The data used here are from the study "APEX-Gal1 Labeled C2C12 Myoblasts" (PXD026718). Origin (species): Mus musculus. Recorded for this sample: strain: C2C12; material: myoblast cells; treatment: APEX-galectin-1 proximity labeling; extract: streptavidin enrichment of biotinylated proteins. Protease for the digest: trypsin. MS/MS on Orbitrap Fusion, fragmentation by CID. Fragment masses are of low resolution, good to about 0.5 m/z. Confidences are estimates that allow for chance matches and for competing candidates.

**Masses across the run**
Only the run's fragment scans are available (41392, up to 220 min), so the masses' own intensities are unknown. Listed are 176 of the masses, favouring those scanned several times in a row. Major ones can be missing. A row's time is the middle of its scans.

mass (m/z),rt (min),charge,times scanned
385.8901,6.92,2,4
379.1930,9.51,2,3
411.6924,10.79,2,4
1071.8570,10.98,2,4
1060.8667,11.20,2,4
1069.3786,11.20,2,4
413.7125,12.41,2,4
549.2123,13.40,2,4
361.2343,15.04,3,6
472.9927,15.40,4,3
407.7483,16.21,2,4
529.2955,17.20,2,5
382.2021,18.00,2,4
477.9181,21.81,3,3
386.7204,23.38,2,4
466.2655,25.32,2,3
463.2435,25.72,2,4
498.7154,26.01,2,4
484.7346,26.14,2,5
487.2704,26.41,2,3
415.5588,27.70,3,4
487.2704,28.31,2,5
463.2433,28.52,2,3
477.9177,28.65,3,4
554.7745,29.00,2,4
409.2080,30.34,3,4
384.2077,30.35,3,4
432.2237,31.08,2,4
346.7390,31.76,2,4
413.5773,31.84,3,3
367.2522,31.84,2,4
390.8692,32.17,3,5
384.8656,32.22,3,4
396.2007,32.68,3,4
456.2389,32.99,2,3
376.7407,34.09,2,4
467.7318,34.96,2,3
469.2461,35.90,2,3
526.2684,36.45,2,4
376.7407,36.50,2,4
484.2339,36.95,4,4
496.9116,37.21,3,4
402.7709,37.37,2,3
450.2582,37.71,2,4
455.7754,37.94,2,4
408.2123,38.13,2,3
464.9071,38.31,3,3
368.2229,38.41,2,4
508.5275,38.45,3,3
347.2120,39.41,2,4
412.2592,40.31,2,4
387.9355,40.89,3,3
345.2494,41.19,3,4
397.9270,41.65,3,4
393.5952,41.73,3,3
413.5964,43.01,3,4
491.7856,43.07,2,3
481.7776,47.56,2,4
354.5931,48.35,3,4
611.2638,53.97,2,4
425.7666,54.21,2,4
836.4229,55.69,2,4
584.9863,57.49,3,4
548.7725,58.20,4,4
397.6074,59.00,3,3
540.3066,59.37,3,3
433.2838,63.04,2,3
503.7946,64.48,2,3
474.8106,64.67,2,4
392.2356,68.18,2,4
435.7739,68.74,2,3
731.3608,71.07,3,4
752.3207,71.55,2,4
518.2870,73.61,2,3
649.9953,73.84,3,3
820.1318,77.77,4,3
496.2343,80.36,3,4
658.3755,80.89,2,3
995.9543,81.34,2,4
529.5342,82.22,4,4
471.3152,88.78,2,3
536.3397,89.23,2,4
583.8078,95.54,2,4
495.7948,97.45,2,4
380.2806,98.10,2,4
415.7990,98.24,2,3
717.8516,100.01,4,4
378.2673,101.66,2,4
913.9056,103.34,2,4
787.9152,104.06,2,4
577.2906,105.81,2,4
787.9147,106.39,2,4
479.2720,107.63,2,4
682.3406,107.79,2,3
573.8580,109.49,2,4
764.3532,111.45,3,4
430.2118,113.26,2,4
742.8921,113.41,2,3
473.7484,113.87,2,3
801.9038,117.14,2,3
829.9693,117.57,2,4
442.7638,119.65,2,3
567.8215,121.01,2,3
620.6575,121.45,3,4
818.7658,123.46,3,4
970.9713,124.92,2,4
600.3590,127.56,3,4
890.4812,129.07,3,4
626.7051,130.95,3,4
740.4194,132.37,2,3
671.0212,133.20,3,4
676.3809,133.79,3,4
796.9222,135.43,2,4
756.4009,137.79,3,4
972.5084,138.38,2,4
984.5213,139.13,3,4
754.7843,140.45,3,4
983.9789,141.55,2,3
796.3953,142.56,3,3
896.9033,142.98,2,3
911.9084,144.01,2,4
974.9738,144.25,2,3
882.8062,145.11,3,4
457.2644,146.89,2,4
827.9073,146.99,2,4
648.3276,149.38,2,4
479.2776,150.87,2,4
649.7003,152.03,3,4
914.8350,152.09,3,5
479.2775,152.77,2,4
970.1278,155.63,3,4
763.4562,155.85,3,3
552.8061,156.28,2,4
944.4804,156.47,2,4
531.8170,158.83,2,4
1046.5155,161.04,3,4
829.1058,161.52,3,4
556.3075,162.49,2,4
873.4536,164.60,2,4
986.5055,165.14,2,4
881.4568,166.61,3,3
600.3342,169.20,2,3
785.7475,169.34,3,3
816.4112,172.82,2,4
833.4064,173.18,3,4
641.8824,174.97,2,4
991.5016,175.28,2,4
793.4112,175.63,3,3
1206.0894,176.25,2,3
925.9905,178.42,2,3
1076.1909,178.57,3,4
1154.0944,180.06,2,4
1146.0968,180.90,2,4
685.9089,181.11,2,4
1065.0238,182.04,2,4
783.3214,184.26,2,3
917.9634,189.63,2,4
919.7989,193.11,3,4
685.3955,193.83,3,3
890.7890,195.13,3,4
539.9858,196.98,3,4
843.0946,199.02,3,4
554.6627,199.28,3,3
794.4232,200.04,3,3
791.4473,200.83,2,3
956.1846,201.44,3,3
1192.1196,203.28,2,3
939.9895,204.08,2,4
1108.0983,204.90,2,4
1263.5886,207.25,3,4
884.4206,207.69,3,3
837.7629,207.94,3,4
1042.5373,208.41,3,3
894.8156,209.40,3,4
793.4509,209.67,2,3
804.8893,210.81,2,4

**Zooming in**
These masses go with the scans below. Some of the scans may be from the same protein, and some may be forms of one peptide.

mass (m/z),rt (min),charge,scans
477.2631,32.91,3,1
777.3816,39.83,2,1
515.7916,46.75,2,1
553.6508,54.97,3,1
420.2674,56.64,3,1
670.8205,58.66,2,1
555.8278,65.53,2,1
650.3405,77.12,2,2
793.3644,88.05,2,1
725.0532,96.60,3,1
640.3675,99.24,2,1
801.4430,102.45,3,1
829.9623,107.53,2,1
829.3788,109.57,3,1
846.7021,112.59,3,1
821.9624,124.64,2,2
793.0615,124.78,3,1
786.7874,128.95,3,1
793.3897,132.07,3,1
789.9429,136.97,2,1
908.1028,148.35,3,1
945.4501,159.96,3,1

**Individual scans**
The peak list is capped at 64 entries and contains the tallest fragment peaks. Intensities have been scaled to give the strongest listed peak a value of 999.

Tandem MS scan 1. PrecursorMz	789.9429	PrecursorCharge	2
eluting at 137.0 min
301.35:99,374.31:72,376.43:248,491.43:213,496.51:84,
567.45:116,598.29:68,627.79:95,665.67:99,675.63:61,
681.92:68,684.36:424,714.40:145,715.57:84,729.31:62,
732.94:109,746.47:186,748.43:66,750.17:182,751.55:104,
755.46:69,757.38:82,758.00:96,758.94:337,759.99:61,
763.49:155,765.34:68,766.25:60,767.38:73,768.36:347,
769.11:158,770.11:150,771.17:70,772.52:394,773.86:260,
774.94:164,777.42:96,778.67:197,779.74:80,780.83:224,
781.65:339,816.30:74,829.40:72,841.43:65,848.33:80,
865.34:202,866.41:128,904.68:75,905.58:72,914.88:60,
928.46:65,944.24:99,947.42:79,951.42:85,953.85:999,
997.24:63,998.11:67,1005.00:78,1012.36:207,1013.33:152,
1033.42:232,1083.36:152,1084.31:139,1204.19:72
Identified fragments:
376.43 → y1
491.43 → y2
496.51 → b5
567.45 → b6
684.36 → y10^2
714.40 → b7
715.57 → b7+i
750.17 → y4
780.83 → p-H2O^2
829.40 → b8
848.33 → y5-NH3
865.34 → y5
866.41 → y5+i
1012.36 → y6
1013.33 → y6+i
1083.36 → y7
Leading candidate: VIIGLAFDC[+57.0215]VDK[+229.1629]
How sure: 99%
Competing matches: none
Source protein: Nidogen-1 (Nid1, P10493)

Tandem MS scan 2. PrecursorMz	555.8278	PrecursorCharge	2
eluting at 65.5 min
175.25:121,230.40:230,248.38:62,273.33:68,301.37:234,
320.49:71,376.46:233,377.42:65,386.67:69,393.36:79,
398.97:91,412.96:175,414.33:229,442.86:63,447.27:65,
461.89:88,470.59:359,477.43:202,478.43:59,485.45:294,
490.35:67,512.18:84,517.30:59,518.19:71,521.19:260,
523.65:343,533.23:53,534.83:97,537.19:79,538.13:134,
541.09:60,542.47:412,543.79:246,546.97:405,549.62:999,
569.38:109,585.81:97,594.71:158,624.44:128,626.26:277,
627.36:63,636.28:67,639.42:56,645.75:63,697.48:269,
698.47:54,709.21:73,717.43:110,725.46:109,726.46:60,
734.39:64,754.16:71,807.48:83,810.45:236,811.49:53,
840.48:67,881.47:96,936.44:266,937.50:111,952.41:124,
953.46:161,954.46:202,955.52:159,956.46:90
Identified fragments:
175.25 → y1
273.33 → a1
301.37 → b1
414.33 → b2
485.45 → b3
542.47 → b4
546.97 → p-H2O^2
569.38 → y5
626.26 → y6
627.36 → y6+i
639.42 → b5
697.48 → y7
698.47 → y7+i
807.48 → b7
810.45 → y8
811.49 → y8+i
936.44 → b8
937.50 → b8+i
Leading candidate: [+229.1629]-ALAGPPAER
How sure: 99%
Competing matches: none
Source protein: Latent-transforming growth factor beta-binding protein 1 (Ltbp1, Q8CG19)

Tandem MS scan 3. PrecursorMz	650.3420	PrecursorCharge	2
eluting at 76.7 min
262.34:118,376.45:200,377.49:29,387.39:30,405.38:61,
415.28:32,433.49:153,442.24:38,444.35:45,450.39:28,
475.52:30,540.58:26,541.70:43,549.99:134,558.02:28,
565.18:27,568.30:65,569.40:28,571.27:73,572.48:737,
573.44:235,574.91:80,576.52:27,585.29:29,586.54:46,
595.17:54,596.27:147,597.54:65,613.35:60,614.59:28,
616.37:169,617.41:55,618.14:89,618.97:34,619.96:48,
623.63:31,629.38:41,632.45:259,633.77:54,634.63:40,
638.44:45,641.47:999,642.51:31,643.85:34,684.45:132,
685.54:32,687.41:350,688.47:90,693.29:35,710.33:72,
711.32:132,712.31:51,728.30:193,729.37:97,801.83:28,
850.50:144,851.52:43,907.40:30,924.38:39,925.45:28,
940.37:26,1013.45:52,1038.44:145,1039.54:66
Identified fragments:
376.45 → y1
377.49 → y1+i
572.48 → y3
573.44 → y3+i
585.29 → a5
595.17 → b5-H2O
596.27 → b5-NH3
613.35 → b5
641.47 → p-H2O^2
687.41 → y4
688.47 → y4+i
710.33 → b6-H2O
711.32 → b6-NH3
712.31 → b6-NH3+i
728.30 → b6
729.37 → b6+i
850.50 → y5
851.52 → y5+i
907.40 → b8-NH3
924.38 → b8
925.45 → b8+i
Leading candidate: QGTYYDPVK[+229.1629]
How sure: 99%
Competing matches: none
Source protein: Latent-transforming growth factor beta-binding protein 1 (Ltbp1, Q8CG19)

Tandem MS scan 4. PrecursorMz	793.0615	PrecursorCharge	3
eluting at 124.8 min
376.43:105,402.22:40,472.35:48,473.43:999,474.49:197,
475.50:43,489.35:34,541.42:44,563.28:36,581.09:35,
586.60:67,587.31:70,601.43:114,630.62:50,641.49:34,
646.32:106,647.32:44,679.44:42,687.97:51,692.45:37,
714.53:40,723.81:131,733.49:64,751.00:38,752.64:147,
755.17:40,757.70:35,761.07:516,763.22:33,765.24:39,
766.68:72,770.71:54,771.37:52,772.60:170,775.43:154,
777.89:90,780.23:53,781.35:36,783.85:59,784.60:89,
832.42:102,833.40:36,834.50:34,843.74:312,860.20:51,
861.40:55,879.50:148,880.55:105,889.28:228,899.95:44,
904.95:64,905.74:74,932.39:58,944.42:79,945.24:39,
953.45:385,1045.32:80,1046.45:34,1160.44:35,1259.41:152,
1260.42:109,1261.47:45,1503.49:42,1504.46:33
Identified fragments:
376.43 → y1
473.43 → y2
474.49 → y2+i
587.31 → b3
601.43 → y3
630.62 → b9^2
687.97 → b10^2
714.53 → y4
723.81 → y10^2
752.64 → b11^2
772.60 → b5
832.42 → b12^2
889.28 → b13^2
932.39 → b6
1160.44 → b8
Leading candidate: [+229.1629]-GWNGQC[+57.0215]LDVDEC[+57.0215]LQPK[+229.1629]
How sure: 99%
Competing matches: none
Source protein: Latent-transforming growth factor beta-binding protein 1 (Ltbp1, Q8CG19)

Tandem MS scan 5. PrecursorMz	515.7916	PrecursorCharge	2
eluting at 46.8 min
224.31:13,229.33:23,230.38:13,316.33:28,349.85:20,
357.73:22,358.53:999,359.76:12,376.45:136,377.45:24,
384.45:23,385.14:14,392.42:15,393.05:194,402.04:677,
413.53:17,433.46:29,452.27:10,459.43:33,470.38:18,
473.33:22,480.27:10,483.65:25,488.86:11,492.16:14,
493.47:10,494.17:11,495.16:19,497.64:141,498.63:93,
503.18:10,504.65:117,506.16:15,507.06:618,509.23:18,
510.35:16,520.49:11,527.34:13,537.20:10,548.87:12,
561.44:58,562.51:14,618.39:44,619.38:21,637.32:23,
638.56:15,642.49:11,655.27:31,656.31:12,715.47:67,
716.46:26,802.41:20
Identified fragments:
229.33 → b2
316.33 → b3
358.53 → y5^2
376.45 → y1
377.45 → y1+i
393.05 → y6-H2O^2
402.04 → y6^2
459.43 → y7^2
504.65 → y2
507.06 → p-H2O^2
561.44 → y3
562.51 → y3+i
618.39 → y4
619.38 → y4+i
637.32 → b7-H2O
655.27 → b7
656.31 → b7+i
715.47 → y5
716.46 → y5+i
802.41 → y6
Leading candidate: IDSPGGQK[+229.1629]
How sure: 99%
Competing matches: none
Source protein: Latent-transforming growth factor beta-binding protein 1 (Ltbp1, Q8CG19)

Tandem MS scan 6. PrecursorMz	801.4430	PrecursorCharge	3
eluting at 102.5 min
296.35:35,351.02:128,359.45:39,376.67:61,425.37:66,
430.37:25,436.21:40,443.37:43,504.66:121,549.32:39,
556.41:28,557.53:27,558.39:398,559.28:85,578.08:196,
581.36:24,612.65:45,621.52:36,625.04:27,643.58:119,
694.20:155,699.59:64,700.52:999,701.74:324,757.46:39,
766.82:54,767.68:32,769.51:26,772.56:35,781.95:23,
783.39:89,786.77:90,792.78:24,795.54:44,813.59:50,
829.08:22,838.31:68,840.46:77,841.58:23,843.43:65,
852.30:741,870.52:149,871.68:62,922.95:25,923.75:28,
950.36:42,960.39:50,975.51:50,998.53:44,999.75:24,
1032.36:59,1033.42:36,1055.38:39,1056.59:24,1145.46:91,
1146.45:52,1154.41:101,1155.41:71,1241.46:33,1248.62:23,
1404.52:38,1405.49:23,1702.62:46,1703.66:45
Identified fragments:
351.02 → y4^2
430.37 → b2
504.66 → y2
558.39 → b3
559.28 → b3+i
578.08 → b9^2
581.36 → y8^2
621.52 → b10^2
625.04 → y9^2
694.20 → b11-H2O^2
700.52 → y4
781.95 → y12^2
786.77 → b13-H2O^2
813.59 → y5
840.46 → b6
841.58 → b6+i
852.30 → b14^2
870.52 → y6
871.68 → y6+i
998.53 → y7
1154.41 → b9
1155.41 → b9+i
1248.62 → y9
Leading candidate: [+229.1629]-EAQPGQSQVSYQGLPVQK[+229.1629]
How sure: 99%
Competing matches: none
Source protein: Latent-transforming growth factor beta-binding protein 1 (Ltbp1, Q8CG19)

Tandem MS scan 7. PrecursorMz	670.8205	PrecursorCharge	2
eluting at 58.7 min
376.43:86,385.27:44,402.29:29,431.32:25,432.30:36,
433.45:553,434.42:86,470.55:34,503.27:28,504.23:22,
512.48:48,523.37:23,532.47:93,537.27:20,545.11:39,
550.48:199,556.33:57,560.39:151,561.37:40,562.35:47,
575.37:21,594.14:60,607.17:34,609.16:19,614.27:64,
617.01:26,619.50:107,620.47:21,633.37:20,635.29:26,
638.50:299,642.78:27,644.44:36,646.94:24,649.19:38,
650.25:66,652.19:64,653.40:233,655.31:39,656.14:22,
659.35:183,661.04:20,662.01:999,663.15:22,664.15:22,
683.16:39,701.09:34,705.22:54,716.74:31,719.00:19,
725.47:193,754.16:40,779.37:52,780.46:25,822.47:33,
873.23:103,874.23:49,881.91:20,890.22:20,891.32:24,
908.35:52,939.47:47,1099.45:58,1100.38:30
Identified fragments:
376.43 → y1
385.27 → b3-NH3
402.29 → b3
433.45 → y2
434.42 → y2+i
532.47 → y3
550.48 → y7^2
562.35 → b4
619.50 → y4
620.47 → y4+i
662.01 → p-H2O^2
705.22 → b5-NH3
779.37 → y5
780.46 → y5+i
891.32 → b7-NH3
908.35 → b7
939.47 → y6
1099.45 → y7
1100.38 → y7+i
Leading candidate: QIC[+57.0215]C[+57.0215]C[+57.0215]SVGK[+229.1629]
How sure: 90%
Competing matches: QLC[+57.0215]C[+57.0215]C[+57.0215]SVGK[+229.1629] (5%)
Leucine and isoleucine cannot be told apart here.
Source protein: Latent-transforming growth factor beta-binding protein 1 (Ltbp1, Q8CG19) (or a close relative)

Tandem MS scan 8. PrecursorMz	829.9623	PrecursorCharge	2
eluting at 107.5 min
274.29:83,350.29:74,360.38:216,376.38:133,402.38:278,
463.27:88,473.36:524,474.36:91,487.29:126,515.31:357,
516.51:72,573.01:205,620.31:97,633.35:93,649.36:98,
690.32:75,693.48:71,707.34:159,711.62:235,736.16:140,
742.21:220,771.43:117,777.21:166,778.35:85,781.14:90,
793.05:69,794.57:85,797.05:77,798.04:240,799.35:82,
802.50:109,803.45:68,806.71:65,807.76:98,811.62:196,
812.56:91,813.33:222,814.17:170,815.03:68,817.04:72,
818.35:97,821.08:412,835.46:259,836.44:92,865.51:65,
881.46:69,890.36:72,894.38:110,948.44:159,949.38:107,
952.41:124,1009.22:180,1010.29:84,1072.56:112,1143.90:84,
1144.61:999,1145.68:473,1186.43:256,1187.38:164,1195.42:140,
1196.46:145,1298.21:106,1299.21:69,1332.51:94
Identified fragments:
274.29 → b2
376.38 → y1
402.38 → b3
473.36 → y2
474.36 → y2+i
487.29 → a4
515.31 → b4
573.01 → y9^2
620.31 → y3
690.32 → y4-NH3
707.34 → y4
806.71 → b7-H2O
818.35 → y6-NH3
821.08 → p-H2O^2
835.46 → y6
836.44 → y6+i
881.46 → b8
948.44 → y7
949.38 → y7+i
952.41 → b9
1144.61 → y9
1145.68 → y9+i
1186.43 → b11
1187.38 → b11+i
Leading candidate: LC[+57.0215]QIPVLGASM[+15.9949]PK[+229.1629]
How sure: 99%
Competing matches: none
Source protein: Latent-transforming growth factor beta-binding protein 1 (Ltbp1, Q8CG19)

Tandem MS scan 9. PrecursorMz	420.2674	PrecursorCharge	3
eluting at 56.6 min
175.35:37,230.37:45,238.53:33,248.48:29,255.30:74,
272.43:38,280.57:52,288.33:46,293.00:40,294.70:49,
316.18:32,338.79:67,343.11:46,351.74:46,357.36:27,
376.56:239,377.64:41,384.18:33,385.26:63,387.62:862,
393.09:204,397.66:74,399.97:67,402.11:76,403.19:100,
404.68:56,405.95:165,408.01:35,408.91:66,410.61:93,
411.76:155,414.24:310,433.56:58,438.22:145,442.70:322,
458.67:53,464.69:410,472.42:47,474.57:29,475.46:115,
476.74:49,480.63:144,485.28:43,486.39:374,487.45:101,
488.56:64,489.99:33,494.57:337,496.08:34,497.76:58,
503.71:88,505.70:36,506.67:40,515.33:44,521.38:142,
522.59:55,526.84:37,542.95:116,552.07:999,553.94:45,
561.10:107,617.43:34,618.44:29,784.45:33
Identified fragments:
385.26 → y3
387.62 → b3^2
414.24 → p-H2O^3
438.22 → b4^2
486.39 → y4
487.45 → y4+i
494.57 → b5^2
542.95 → b6^2
Leading candidate: [+229.1629]-K[+229.1629]ADTLPR
How sure: 90%
Competing matches: none
Source protein: Latent-transforming growth factor beta-binding protein 1 (Ltbp1, Q8CG19)

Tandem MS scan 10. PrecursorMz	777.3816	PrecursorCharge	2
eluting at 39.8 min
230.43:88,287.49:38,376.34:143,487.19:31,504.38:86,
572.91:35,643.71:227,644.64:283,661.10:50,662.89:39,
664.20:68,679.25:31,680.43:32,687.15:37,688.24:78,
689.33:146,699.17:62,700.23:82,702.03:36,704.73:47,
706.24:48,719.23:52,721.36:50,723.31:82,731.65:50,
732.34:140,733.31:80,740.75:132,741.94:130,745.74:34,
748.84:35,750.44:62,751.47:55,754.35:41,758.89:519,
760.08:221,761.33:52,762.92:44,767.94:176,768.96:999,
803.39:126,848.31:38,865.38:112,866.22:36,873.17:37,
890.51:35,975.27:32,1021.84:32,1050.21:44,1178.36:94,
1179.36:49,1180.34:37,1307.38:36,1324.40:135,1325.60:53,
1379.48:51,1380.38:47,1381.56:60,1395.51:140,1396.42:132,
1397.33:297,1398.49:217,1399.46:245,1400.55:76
Identified fragments:
376.34 → y1 or y4^2
504.38 → y2
689.33 → b4
803.39 → b5
865.38 → y5
866.22 → y5+i
890.51 → b6
1178.36 → b8
1179.36 → b8+i
Leading candidate: [+229.1629]-GNC[+57.0215]QNSC[+57.0215]QK[+229.1629]
How sure: 99%
Competing matches: none
Source protein: Latent-transforming growth factor beta-binding protein 1 (Ltbp1, Q8CG19)

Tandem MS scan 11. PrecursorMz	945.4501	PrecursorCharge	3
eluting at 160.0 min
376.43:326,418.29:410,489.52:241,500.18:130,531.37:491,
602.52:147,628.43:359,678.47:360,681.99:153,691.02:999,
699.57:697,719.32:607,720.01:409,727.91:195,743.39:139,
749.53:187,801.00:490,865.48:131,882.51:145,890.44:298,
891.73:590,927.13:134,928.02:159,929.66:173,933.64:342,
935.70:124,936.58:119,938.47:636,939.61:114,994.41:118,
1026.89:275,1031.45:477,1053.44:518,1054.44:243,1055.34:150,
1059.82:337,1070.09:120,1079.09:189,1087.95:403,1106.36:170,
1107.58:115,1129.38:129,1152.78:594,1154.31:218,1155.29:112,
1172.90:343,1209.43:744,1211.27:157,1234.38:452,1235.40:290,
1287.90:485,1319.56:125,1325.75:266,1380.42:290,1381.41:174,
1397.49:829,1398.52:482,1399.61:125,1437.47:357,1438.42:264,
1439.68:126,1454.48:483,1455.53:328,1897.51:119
Identified fragments:
418.29 → y3
489.52 → b7^2
531.37 → y4
628.43 → b4
678.47 → y5
681.99 → y11-H2O^2
691.02 → y11^2
719.32 → y12^2
727.91 → b11^2
743.39 → b5
801.00 → y13^2
882.51 → b14-H2O^2
890.44 → b6
891.73 → b14^2
929.66 → y15^2
938.47 → y7
1053.44 → y8
1054.44 → y8+i
1070.09 → b17-H2O^2
1079.09 → b17^2
1106.36 → b8
1152.78 → b18^2
1154.31 → y9
1155.29 → y9+i
1209.43 → b19^2
1234.38 → b9
1235.40 → b9+i
1380.42 → y11
1381.41 → y11+i
1397.49 → b10
1398.52 → b10+i
1437.47 → y12
1438.42 → y12+i
1454.48 → b11
1455.53 → b11+i
Leading candidate: [+229.1629]-DALVDFSEQYGPETDPYFIQDR
How sure: 99%
Competing matches: none
Source protein: Latent-transforming growth factor beta-binding protein 1 (Ltbp1, Q8CG19)

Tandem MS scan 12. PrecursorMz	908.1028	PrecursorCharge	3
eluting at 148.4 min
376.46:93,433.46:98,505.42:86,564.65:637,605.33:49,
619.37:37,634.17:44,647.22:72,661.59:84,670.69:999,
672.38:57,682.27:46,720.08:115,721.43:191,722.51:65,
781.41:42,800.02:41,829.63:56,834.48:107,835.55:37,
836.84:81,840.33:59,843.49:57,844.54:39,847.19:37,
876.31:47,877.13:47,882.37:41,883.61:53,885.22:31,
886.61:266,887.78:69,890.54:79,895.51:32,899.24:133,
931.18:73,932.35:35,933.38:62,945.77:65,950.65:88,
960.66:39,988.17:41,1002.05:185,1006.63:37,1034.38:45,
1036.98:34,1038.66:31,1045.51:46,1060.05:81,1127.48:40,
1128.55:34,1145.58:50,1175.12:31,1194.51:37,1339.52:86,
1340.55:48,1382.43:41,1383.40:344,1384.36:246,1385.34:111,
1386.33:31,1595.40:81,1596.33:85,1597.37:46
Identified fragments:
376.46 → y1
505.42 → y2
564.65 → y8^2
605.33 → b6
670.69 → y10^2
720.08 → y11^2
721.43 → y4
722.51 → y4+i
800.02 → y12^2
834.48 → y5
835.55 → y5+i
843.49 → y13^2
886.61 → b17-H2O^2
895.51 → b17^2
950.65 → b9
960.66 → y15^2
1127.48 → y8
1128.55 → y8+i
1339.52 → y10
1340.55 → y10+i
1383.40 → b13
1384.36 → b13+i
Leading candidate: MGFGPDPTFSSC[+57.0215]VPDPPVISEEK[+229.1629]
How sure: 99%
Competing matches: none
Source protein: Latent-transforming growth factor beta-binding protein 1 (Ltbp1, Q8CG19)

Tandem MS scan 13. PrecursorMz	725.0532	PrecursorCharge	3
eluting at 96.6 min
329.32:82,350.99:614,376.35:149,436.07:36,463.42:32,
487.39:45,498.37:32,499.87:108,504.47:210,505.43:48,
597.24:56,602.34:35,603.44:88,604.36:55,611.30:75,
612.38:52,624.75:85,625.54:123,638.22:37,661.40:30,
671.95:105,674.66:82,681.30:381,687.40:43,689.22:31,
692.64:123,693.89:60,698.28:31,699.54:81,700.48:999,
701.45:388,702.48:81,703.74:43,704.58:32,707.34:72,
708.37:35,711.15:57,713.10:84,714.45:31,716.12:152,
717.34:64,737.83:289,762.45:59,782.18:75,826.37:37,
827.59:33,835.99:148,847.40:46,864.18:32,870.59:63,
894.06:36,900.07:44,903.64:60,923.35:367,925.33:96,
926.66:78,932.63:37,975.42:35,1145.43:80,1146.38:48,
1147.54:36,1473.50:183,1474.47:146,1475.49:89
Relative to scan 6, this peptide measures about 229.17 Da lighter. Recurring here: that scan's y2, y4, y4^2, y6, y9^2 and y12^2. Moved by the same mass, divided by the ion's charge: that scan's b3 to 329.32, b6 to 611.30, b9 to 925.33, b9^2 to 463.42, b14^2 to 737.83.
Identified fragments:
329.32 → b3
350.99 → y4^2
376.35 → y1
463.42 → b9^2
487.39 → y2-NH3
499.87 → y7^2
504.47 → y2
505.43 → y2+i
603.44 → y3
611.30 → b6
624.75 → y9^2
671.95 → b13-H2O^2
674.66 → y10^2
681.30 → b13^2 or b7-NH3
698.28 → b7
700.48 → y4
701.45 → y4+i
737.83 → b14^2
782.18 → y12^2
826.37 → b8
870.59 → y6
923.35 → y15^2
925.33 → b9
1473.50 → b14
1474.47 → b14+i
Leading candidate: EAQPGQSQVSYQGLPVQK[+229.1629]
How sure: 99%
Competing matches: none
Source protein: Latent-transforming growth factor beta-binding protein 1 (Ltbp1, Q8CG19)

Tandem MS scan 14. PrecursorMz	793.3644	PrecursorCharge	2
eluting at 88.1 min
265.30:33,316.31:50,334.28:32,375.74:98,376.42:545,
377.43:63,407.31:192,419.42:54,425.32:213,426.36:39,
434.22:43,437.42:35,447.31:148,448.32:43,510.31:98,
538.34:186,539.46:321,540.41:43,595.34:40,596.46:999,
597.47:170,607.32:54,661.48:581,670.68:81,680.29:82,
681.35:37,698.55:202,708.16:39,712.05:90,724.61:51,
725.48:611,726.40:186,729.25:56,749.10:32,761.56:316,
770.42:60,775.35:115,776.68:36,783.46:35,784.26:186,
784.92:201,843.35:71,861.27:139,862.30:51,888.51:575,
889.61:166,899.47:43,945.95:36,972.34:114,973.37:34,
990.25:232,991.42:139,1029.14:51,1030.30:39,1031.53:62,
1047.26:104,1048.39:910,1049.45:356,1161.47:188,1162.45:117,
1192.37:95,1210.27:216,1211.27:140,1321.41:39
Identified fragments:
265.30 → b2
376.42 → y1
377.43 → y1+i
407.31 → b3-H2O
425.32 → b3
426.36 → b3+i
510.31 → a4
538.34 → b4
539.46 → y2
540.41 → y2+i
596.46 → y3
597.47 → y3+i
661.48 → y8^2
680.29 → b5-H2O
681.35 → b5-H2O+i
698.55 → b5
712.05 → y9^2
725.48 → y4
726.40 → y4+i
784.26 → p-H2O^2
843.35 → b6-H2O
861.27 → b6
862.30 → b6+i
888.51 → y5
889.61 → y5+i
972.34 → b7-H2O
973.37 → b7-H2O+i
990.25 → b7
991.42 → b7+i
1031.53 → y6-NH3
1047.26 → b8
1048.39 → y6
1049.45 → y6+i
1161.47 → y7
1162.45 → y7+i
1192.37 → b9-H2O
Leading candidate: YTC[+57.0215]IC[+57.0215]YEGYK[+229.1629]
How sure: 99%
Competing matches: none
Source protein: Latent-transforming growth factor beta-binding protein 1 (Ltbp1, Q8CG19)

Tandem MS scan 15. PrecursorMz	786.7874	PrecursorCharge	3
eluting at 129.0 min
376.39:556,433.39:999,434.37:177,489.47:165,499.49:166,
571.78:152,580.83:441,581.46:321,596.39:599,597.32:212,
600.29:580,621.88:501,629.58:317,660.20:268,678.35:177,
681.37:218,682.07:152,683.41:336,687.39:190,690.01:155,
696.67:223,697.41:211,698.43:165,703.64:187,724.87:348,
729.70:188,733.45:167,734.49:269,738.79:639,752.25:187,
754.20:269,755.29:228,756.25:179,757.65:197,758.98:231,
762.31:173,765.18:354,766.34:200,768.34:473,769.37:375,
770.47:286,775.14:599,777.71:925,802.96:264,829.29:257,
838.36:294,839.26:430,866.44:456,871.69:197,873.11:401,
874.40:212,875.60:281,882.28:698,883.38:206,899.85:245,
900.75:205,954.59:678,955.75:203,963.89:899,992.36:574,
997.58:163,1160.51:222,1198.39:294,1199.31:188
Identified fragments:
376.39 → y1
433.39 → y2
434.37 → y2+i
499.49 → b7^2
580.83 → b8^2
596.39 → y3
597.32 → y3+i
600.29 → y9^2
629.58 → b9^2
681.37 → y10^2
683.41 → y4
738.79 → b11^2
882.28 → b14^2
954.59 → y7
955.75 → y7+i
963.89 → b15^2
992.36 → b16^2
997.58 → b7
Leading candidate: K[+229.1629]VLEGLQYPFAVTSYGK[+229.1629]
How sure: 90%
Competing matches: [+229.1629]-KVLEGLQYPFAVTSYGK[+229.1629] (5%)
The fragments leave the site open.
Source protein: Nidogen-1 (Nid1, P10493)

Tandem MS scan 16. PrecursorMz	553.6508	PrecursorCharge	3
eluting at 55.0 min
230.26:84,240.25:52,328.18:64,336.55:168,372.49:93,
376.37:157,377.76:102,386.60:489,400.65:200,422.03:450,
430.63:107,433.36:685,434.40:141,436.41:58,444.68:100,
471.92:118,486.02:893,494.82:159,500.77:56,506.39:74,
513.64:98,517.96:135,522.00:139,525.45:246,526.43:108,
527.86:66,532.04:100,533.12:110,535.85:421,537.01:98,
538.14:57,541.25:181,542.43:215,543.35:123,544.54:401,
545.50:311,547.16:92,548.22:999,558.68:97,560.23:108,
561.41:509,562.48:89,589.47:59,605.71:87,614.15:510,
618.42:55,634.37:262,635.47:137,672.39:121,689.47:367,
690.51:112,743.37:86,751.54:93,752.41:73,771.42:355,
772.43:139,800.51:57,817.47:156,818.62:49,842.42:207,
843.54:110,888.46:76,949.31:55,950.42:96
Identified fragments:
376.37 → y1
386.60 → b4^2
422.03 → b5^2
433.36 → y2
434.40 → y2+i
444.68 → y6^2
486.02 → b6^2
506.39 → b2
513.64 → y7^2
561.41 → y3
562.48 → y3+i
614.15 → b8^2
634.37 → b3
635.47 → b3+i
672.39 → y4-NH3
689.47 → y4
690.51 → y4+i
771.42 → b4
772.43 → b4+i
800.51 → y5-NH3
817.47 → y5
818.62 → y5+i
842.42 → b5
843.54 → b5+i
888.46 → y6
Leading candidate: [+229.1629]-LYQHAQQQGK[+229.1629]
How sure: 99%
Competing matches: none
Source protein: Latent-transforming growth factor beta-binding protein 1 (Ltbp1, Q8CG19)

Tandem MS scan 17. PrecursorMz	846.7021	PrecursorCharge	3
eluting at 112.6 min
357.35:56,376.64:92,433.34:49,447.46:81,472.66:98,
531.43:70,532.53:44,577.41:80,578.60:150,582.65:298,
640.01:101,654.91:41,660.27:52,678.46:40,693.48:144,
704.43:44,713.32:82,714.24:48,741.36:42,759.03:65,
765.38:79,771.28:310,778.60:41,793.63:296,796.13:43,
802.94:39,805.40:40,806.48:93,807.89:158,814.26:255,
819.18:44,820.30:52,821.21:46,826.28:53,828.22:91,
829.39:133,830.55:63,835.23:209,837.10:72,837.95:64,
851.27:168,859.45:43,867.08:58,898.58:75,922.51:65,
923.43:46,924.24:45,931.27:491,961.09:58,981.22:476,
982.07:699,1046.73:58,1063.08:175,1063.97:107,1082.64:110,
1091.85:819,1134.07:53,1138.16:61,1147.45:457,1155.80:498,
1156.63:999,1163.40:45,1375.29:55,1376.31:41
Identified fragments:
357.35 → b3
376.64 → y1
447.46 → y2
472.66 → y6^2
577.41 → b5
578.60 → y3
582.65 → y8^2
640.01 → y9^2
678.46 → b6
693.48 → y4
713.32 → y10^2
771.28 → y17^3
793.63 → y11^2
806.48 → y5
851.27 → y12^2
867.08 → b14^2
931.27 → y13^2
981.22 → b16^2
1046.73 → b17^2
1063.08 → y15^2
1091.85 → y16^2
1155.80 → y17^2
Leading candidate: VQEGYTC[+57.0215]DC[+57.0215]FDGYHLDMAK[+229.1629]
How sure: 99%
Competing matches: none
Source protein: Latent-transforming growth factor beta-binding protein 1 (Ltbp1, Q8CG19)

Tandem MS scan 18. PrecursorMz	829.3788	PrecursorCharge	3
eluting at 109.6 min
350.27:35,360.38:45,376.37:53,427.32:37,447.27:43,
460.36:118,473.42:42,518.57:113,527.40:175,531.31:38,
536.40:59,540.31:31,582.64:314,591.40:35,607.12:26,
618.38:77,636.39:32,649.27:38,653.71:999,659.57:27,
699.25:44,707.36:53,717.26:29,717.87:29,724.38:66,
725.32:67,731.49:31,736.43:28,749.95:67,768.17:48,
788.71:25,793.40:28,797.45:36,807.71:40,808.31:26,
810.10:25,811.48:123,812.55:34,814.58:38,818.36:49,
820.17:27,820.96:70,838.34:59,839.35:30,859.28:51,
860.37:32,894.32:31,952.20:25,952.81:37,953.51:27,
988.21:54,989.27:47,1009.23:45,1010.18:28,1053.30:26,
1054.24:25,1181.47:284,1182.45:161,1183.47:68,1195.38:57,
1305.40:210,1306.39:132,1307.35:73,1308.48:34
Identified fragments:
527.40 → b7^2
582.64 → b8-H2O^2
653.71 → y8^2
699.25 → y3
717.26 → y9^2
725.32 → b4
838.34 → b5
839.35 → b5+i
859.28 → y4
860.37 → y4+i
1053.30 → b7
1181.47 → b8
1182.45 → b8+i
1305.40 → y8
1306.39 → y8+i
Leading candidate: [+229.1629]-N[+0.9840]GYC[+57.0215]LNTQPGYEC[+57.0215]YC[+57.0215]K[+229.1629]
How sure: 90%
Competing matches: none
Source protein: Latent-transforming growth factor beta-binding protein 1 (Ltbp1, Q8CG19)

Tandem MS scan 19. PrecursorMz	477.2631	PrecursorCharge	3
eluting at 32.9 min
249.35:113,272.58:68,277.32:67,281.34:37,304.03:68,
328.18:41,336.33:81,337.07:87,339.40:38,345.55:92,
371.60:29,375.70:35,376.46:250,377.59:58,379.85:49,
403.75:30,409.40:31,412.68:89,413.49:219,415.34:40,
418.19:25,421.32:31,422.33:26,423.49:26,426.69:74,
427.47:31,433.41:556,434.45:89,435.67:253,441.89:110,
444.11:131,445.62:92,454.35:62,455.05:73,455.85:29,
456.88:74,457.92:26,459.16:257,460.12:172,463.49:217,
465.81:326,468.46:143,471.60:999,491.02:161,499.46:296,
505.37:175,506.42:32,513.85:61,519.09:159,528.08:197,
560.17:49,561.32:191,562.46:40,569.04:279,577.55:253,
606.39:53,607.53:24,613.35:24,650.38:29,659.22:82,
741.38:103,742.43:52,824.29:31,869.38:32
Compared with scan 16, this peptide measures about 229.16 Da lighter. Recurring here: that scan's y1, y2 and y3. Shifted by that mass, divided by the ion's charge: that scan's b2 to 277.32, b5 to 613.35, b8^2 to 499.46.
Identified fragments:
249.35 → a2
277.32 → b2
345.55 → y4^2
376.46 → y1
377.59 → y1+i
409.40 → y5^2
415.34 → y2-H2O
433.41 → y2
434.45 → y2+i
471.60 → p-H2O^3
499.46 → b8^2
528.08 → b9^2
561.32 → y3
562.46 → y3+i
577.55 → y8^2
613.35 → b5
659.22 → y9^2
741.38 → b6
742.43 → b6+i
869.38 → b7
Leading candidate: LYQHAQQQGK[+229.1629]
How sure: 98%
Competing matches: none
Source protein: Latent-transforming growth factor beta-binding protein 1 (Ltbp1, Q8CG19)

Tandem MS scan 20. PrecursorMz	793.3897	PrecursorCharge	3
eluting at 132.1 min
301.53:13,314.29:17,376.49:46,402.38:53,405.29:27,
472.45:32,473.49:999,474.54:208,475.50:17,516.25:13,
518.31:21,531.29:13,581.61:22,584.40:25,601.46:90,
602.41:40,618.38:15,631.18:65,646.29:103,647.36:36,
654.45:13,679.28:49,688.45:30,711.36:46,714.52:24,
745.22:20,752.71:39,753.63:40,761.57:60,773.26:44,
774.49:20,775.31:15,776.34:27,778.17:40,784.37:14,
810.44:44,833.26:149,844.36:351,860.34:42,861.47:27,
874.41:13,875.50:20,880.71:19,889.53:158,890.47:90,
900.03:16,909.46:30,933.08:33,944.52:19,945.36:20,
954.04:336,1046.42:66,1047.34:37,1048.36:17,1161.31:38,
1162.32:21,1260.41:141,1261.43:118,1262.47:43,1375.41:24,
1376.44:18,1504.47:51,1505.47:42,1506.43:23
Relative to scan 4, this peptide measures about 0.98 Da heavier. Shared peaks include scan 4's b10^2, b13^2, y2, y3 and y4.
Identified fragments:
473.49 → y2
474.54 → y2+i
584.40 → y3-NH3
601.46 → y3
602.41 → y3+i
679.28 → b10-H2O^2
688.45 → b10^2
714.52 → y4
773.26 → b5
833.26 → b12^2
889.53 → b13^2
1260.41 → b9
1261.43 → b9+i
1504.47 → b11
1505.47 → b11+i
Leading candidate: [+229.1629]-GWN[+0.9840]GQC[+57.0215]LDVDEC[+57.0215]LQPK[+229.1629]
How sure: 95%
Competing matches: [+229.1629]-GWNGQ[+0.9840]C[+57.0215]LDVDEC[+57.0215]LQPK[+229.1629] (5%)
The fragments leave the site open.
Source protein: Latent-transforming growth factor beta-binding protein 1 (Ltbp1, Q8CG19)

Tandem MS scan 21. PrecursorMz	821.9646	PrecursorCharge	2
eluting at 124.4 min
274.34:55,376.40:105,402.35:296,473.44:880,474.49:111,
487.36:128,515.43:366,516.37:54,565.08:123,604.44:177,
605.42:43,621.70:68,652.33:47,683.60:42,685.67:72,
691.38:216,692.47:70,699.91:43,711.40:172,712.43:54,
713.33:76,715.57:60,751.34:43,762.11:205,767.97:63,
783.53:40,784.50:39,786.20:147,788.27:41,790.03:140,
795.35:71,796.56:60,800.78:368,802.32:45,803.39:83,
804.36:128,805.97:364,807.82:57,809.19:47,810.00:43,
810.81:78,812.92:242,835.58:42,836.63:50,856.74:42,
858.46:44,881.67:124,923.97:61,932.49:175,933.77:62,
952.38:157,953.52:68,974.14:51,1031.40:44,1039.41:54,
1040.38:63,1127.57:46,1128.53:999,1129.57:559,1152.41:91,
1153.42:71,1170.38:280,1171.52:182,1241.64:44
Relative to scan 8, the neutral mass is about 16.00 Da lighter. Recurring here: scan 8's b2, b3, b4, b8, b9, y1 and y2. Moved by the same mass: scan 8's b11 to 1170.38, y3 to 604.44, y4 to 691.38, y7 to 932.49, y9 to 1128.53.
Identified fragments:
274.34 → b2
376.40 → y1
402.35 → b3
473.44 → y2
474.49 → y2+i
487.36 → a4
515.43 → b4
565.08 → y9^2
604.44 → y3
605.42 → y3+i
685.67 → y11^2
691.38 → y4
692.47 → y4+i
711.40 → b6
712.43 → b6+i
812.92 → p-H2O^2
881.67 → b8
932.49 → y7
952.38 → b9
953.52 → b9+i
1039.41 → b10
1128.53 → y9
1129.57 → y9+i
1152.41 → b11-H2O
1153.42 → b11-H2O+i
1170.38 → b11
1171.52 → b11+i
1241.64 → y10
Leading candidate: LC[+57.0215]QIPVLGASMPK[+229.1629]
How sure: 99%
Competing matches: none
Source protein: Latent-transforming growth factor beta-binding protein 1 (Ltbp1, Q8CG19)

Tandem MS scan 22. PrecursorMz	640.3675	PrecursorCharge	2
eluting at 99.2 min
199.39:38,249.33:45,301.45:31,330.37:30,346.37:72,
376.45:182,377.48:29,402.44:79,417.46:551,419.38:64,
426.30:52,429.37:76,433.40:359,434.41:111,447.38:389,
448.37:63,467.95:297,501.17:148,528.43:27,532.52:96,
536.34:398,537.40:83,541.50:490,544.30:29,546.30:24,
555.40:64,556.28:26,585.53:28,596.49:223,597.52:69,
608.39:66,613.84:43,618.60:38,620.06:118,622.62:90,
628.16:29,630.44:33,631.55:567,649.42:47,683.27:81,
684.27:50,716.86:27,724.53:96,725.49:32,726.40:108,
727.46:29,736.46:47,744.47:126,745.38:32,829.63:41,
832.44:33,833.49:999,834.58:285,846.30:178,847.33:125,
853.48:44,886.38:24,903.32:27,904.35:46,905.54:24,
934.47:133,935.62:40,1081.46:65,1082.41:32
Identified fragments:
346.37 → b3
376.45 → y1
377.48 → y1+i
417.46 → y5^2
429.37 → b4-H2O
447.38 → b4
448.37 → b4+i
467.95 → y6^2
532.52 → y7-H2O^2
536.34 → y2
537.40 → y2+i
541.50 → y7^2
544.30 → b5
631.55 → p-H2O^2
649.42 → y3
726.40 → b7-H2O
727.46 → b7-H2O+i
736.46 → y4
744.47 → b7
745.38 → b7+i
833.49 → y5
834.58 → y5+i
886.38 → b8-H2O
904.35 → b8
905.54 → b8+i
934.47 → y6
935.62 → y6+i
Leading candidate: VVFTPSIC[+57.0215]K[+229.1629]
How sure: 99%
Competing matches: none
Source protein: Latent-transforming growth factor beta-binding protein 1 (Ltbp1, Q8CG19)

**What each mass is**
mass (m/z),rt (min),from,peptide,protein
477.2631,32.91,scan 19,LYQHAQQQGK[+229.1629],Ltbp1
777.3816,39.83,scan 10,[+229.1629]-GNC[+57.0215]QNSC[+57.0215]QK[+229.1629],Ltbp1
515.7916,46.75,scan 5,IDSPGGQK[+229.1629],Ltbp1
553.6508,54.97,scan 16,[+229.1629]-LYQHAQQQGK[+229.1629],Ltbp1
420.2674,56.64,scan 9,[+229.1629]-K[+229.1629]ADTLPR,Ltbp1
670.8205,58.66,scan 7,QIC[+57.0215]C[+57.0215]C[+57.0215]SVGK[+229.1629],Ltbp1 (or a close relative)
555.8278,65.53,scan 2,[+229.1629]-ALAGPPAER,Ltbp1
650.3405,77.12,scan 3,QGTYYDPVK[+229.1629],Ltbp1
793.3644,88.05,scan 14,YTC[+57.0215]IC[+57.0215]YEGYK[+229.1629],Ltbp1
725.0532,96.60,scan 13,EAQPGQSQVSYQGLPVQK[+229.1629],Ltbp1
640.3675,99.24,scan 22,VVFTPSIC[+57.0215]K[+229.1629],Ltbp1
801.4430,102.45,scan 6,[+229.1629]-EAQPGQSQVSYQGLPVQK[+229.1629],Ltbp1
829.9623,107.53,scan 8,LC[+57.0215]QIPVLGASM[+15.9949]PK[+229.1629],Ltbp1
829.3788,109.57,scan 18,[+229.1629]-N[+0.9840]GYC[+57.0215]LNTQPGYEC[+57.0215]YC[+57.0215]K[+229.1629],Ltbp1
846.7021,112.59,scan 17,VQEGYTC[+57.0215]DC[+57.0215]FDGYHLDMAK[+229.1629],Ltbp1
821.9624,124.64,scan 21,LC[+57.0215]QIPVLGASMPK[+229.1629],Ltbp1
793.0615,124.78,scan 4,[+229.1629]-GWNGQC[+57.0215]LDVDEC[+57.0215]LQPK[+229.1629],Ltbp1
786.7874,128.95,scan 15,K[+229.1629]VLEGLQYPFAVTSYGK[+229.1629] (site uncertain),Nid1
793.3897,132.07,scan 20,[+229.1629]-GWN[+0.9840]GQC[+57.0215]LDVDEC[+57.0215]LQPK[+229.1629] (site uncertain),Ltbp1
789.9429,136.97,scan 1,VIIGLAFDC[+57.0215]VDK[+229.1629],Nid1
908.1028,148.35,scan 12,MGFGPDPTFSSC[+57.0215]VPDPPVISEEK[+229.1629],Ltbp1
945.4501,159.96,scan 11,[+229.1629]-DALVDFSEQYGPETDPYFIQDR,Ltbp1

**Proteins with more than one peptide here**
- Scans 1 and 15: 2 peptides of Nidogen-1 (Nid1, P10493). These scans cover residues 977-988 and 1143-1159 of its 1245 residues.
- Scans 2, 3, 4, 5, 6, 7, 8, 9, 10, 11, 12, 13, 14, 16, 17, 18, 19, 20, 21 and 22: 16 peptides of Latent-transforming growth factor beta-binding protein 1 (Ltbp1, Q8CG19). These scans cover residues 71-79, 248-254, 346-354, 360-368, 421-443, 495-502, 505-522, 646-668, 692-700, 888-897, 1023-1038, 1429-1453, 1582-1603 and 1630-1648 of its 1712 residues. 1 of the peptides could also come from a close relative.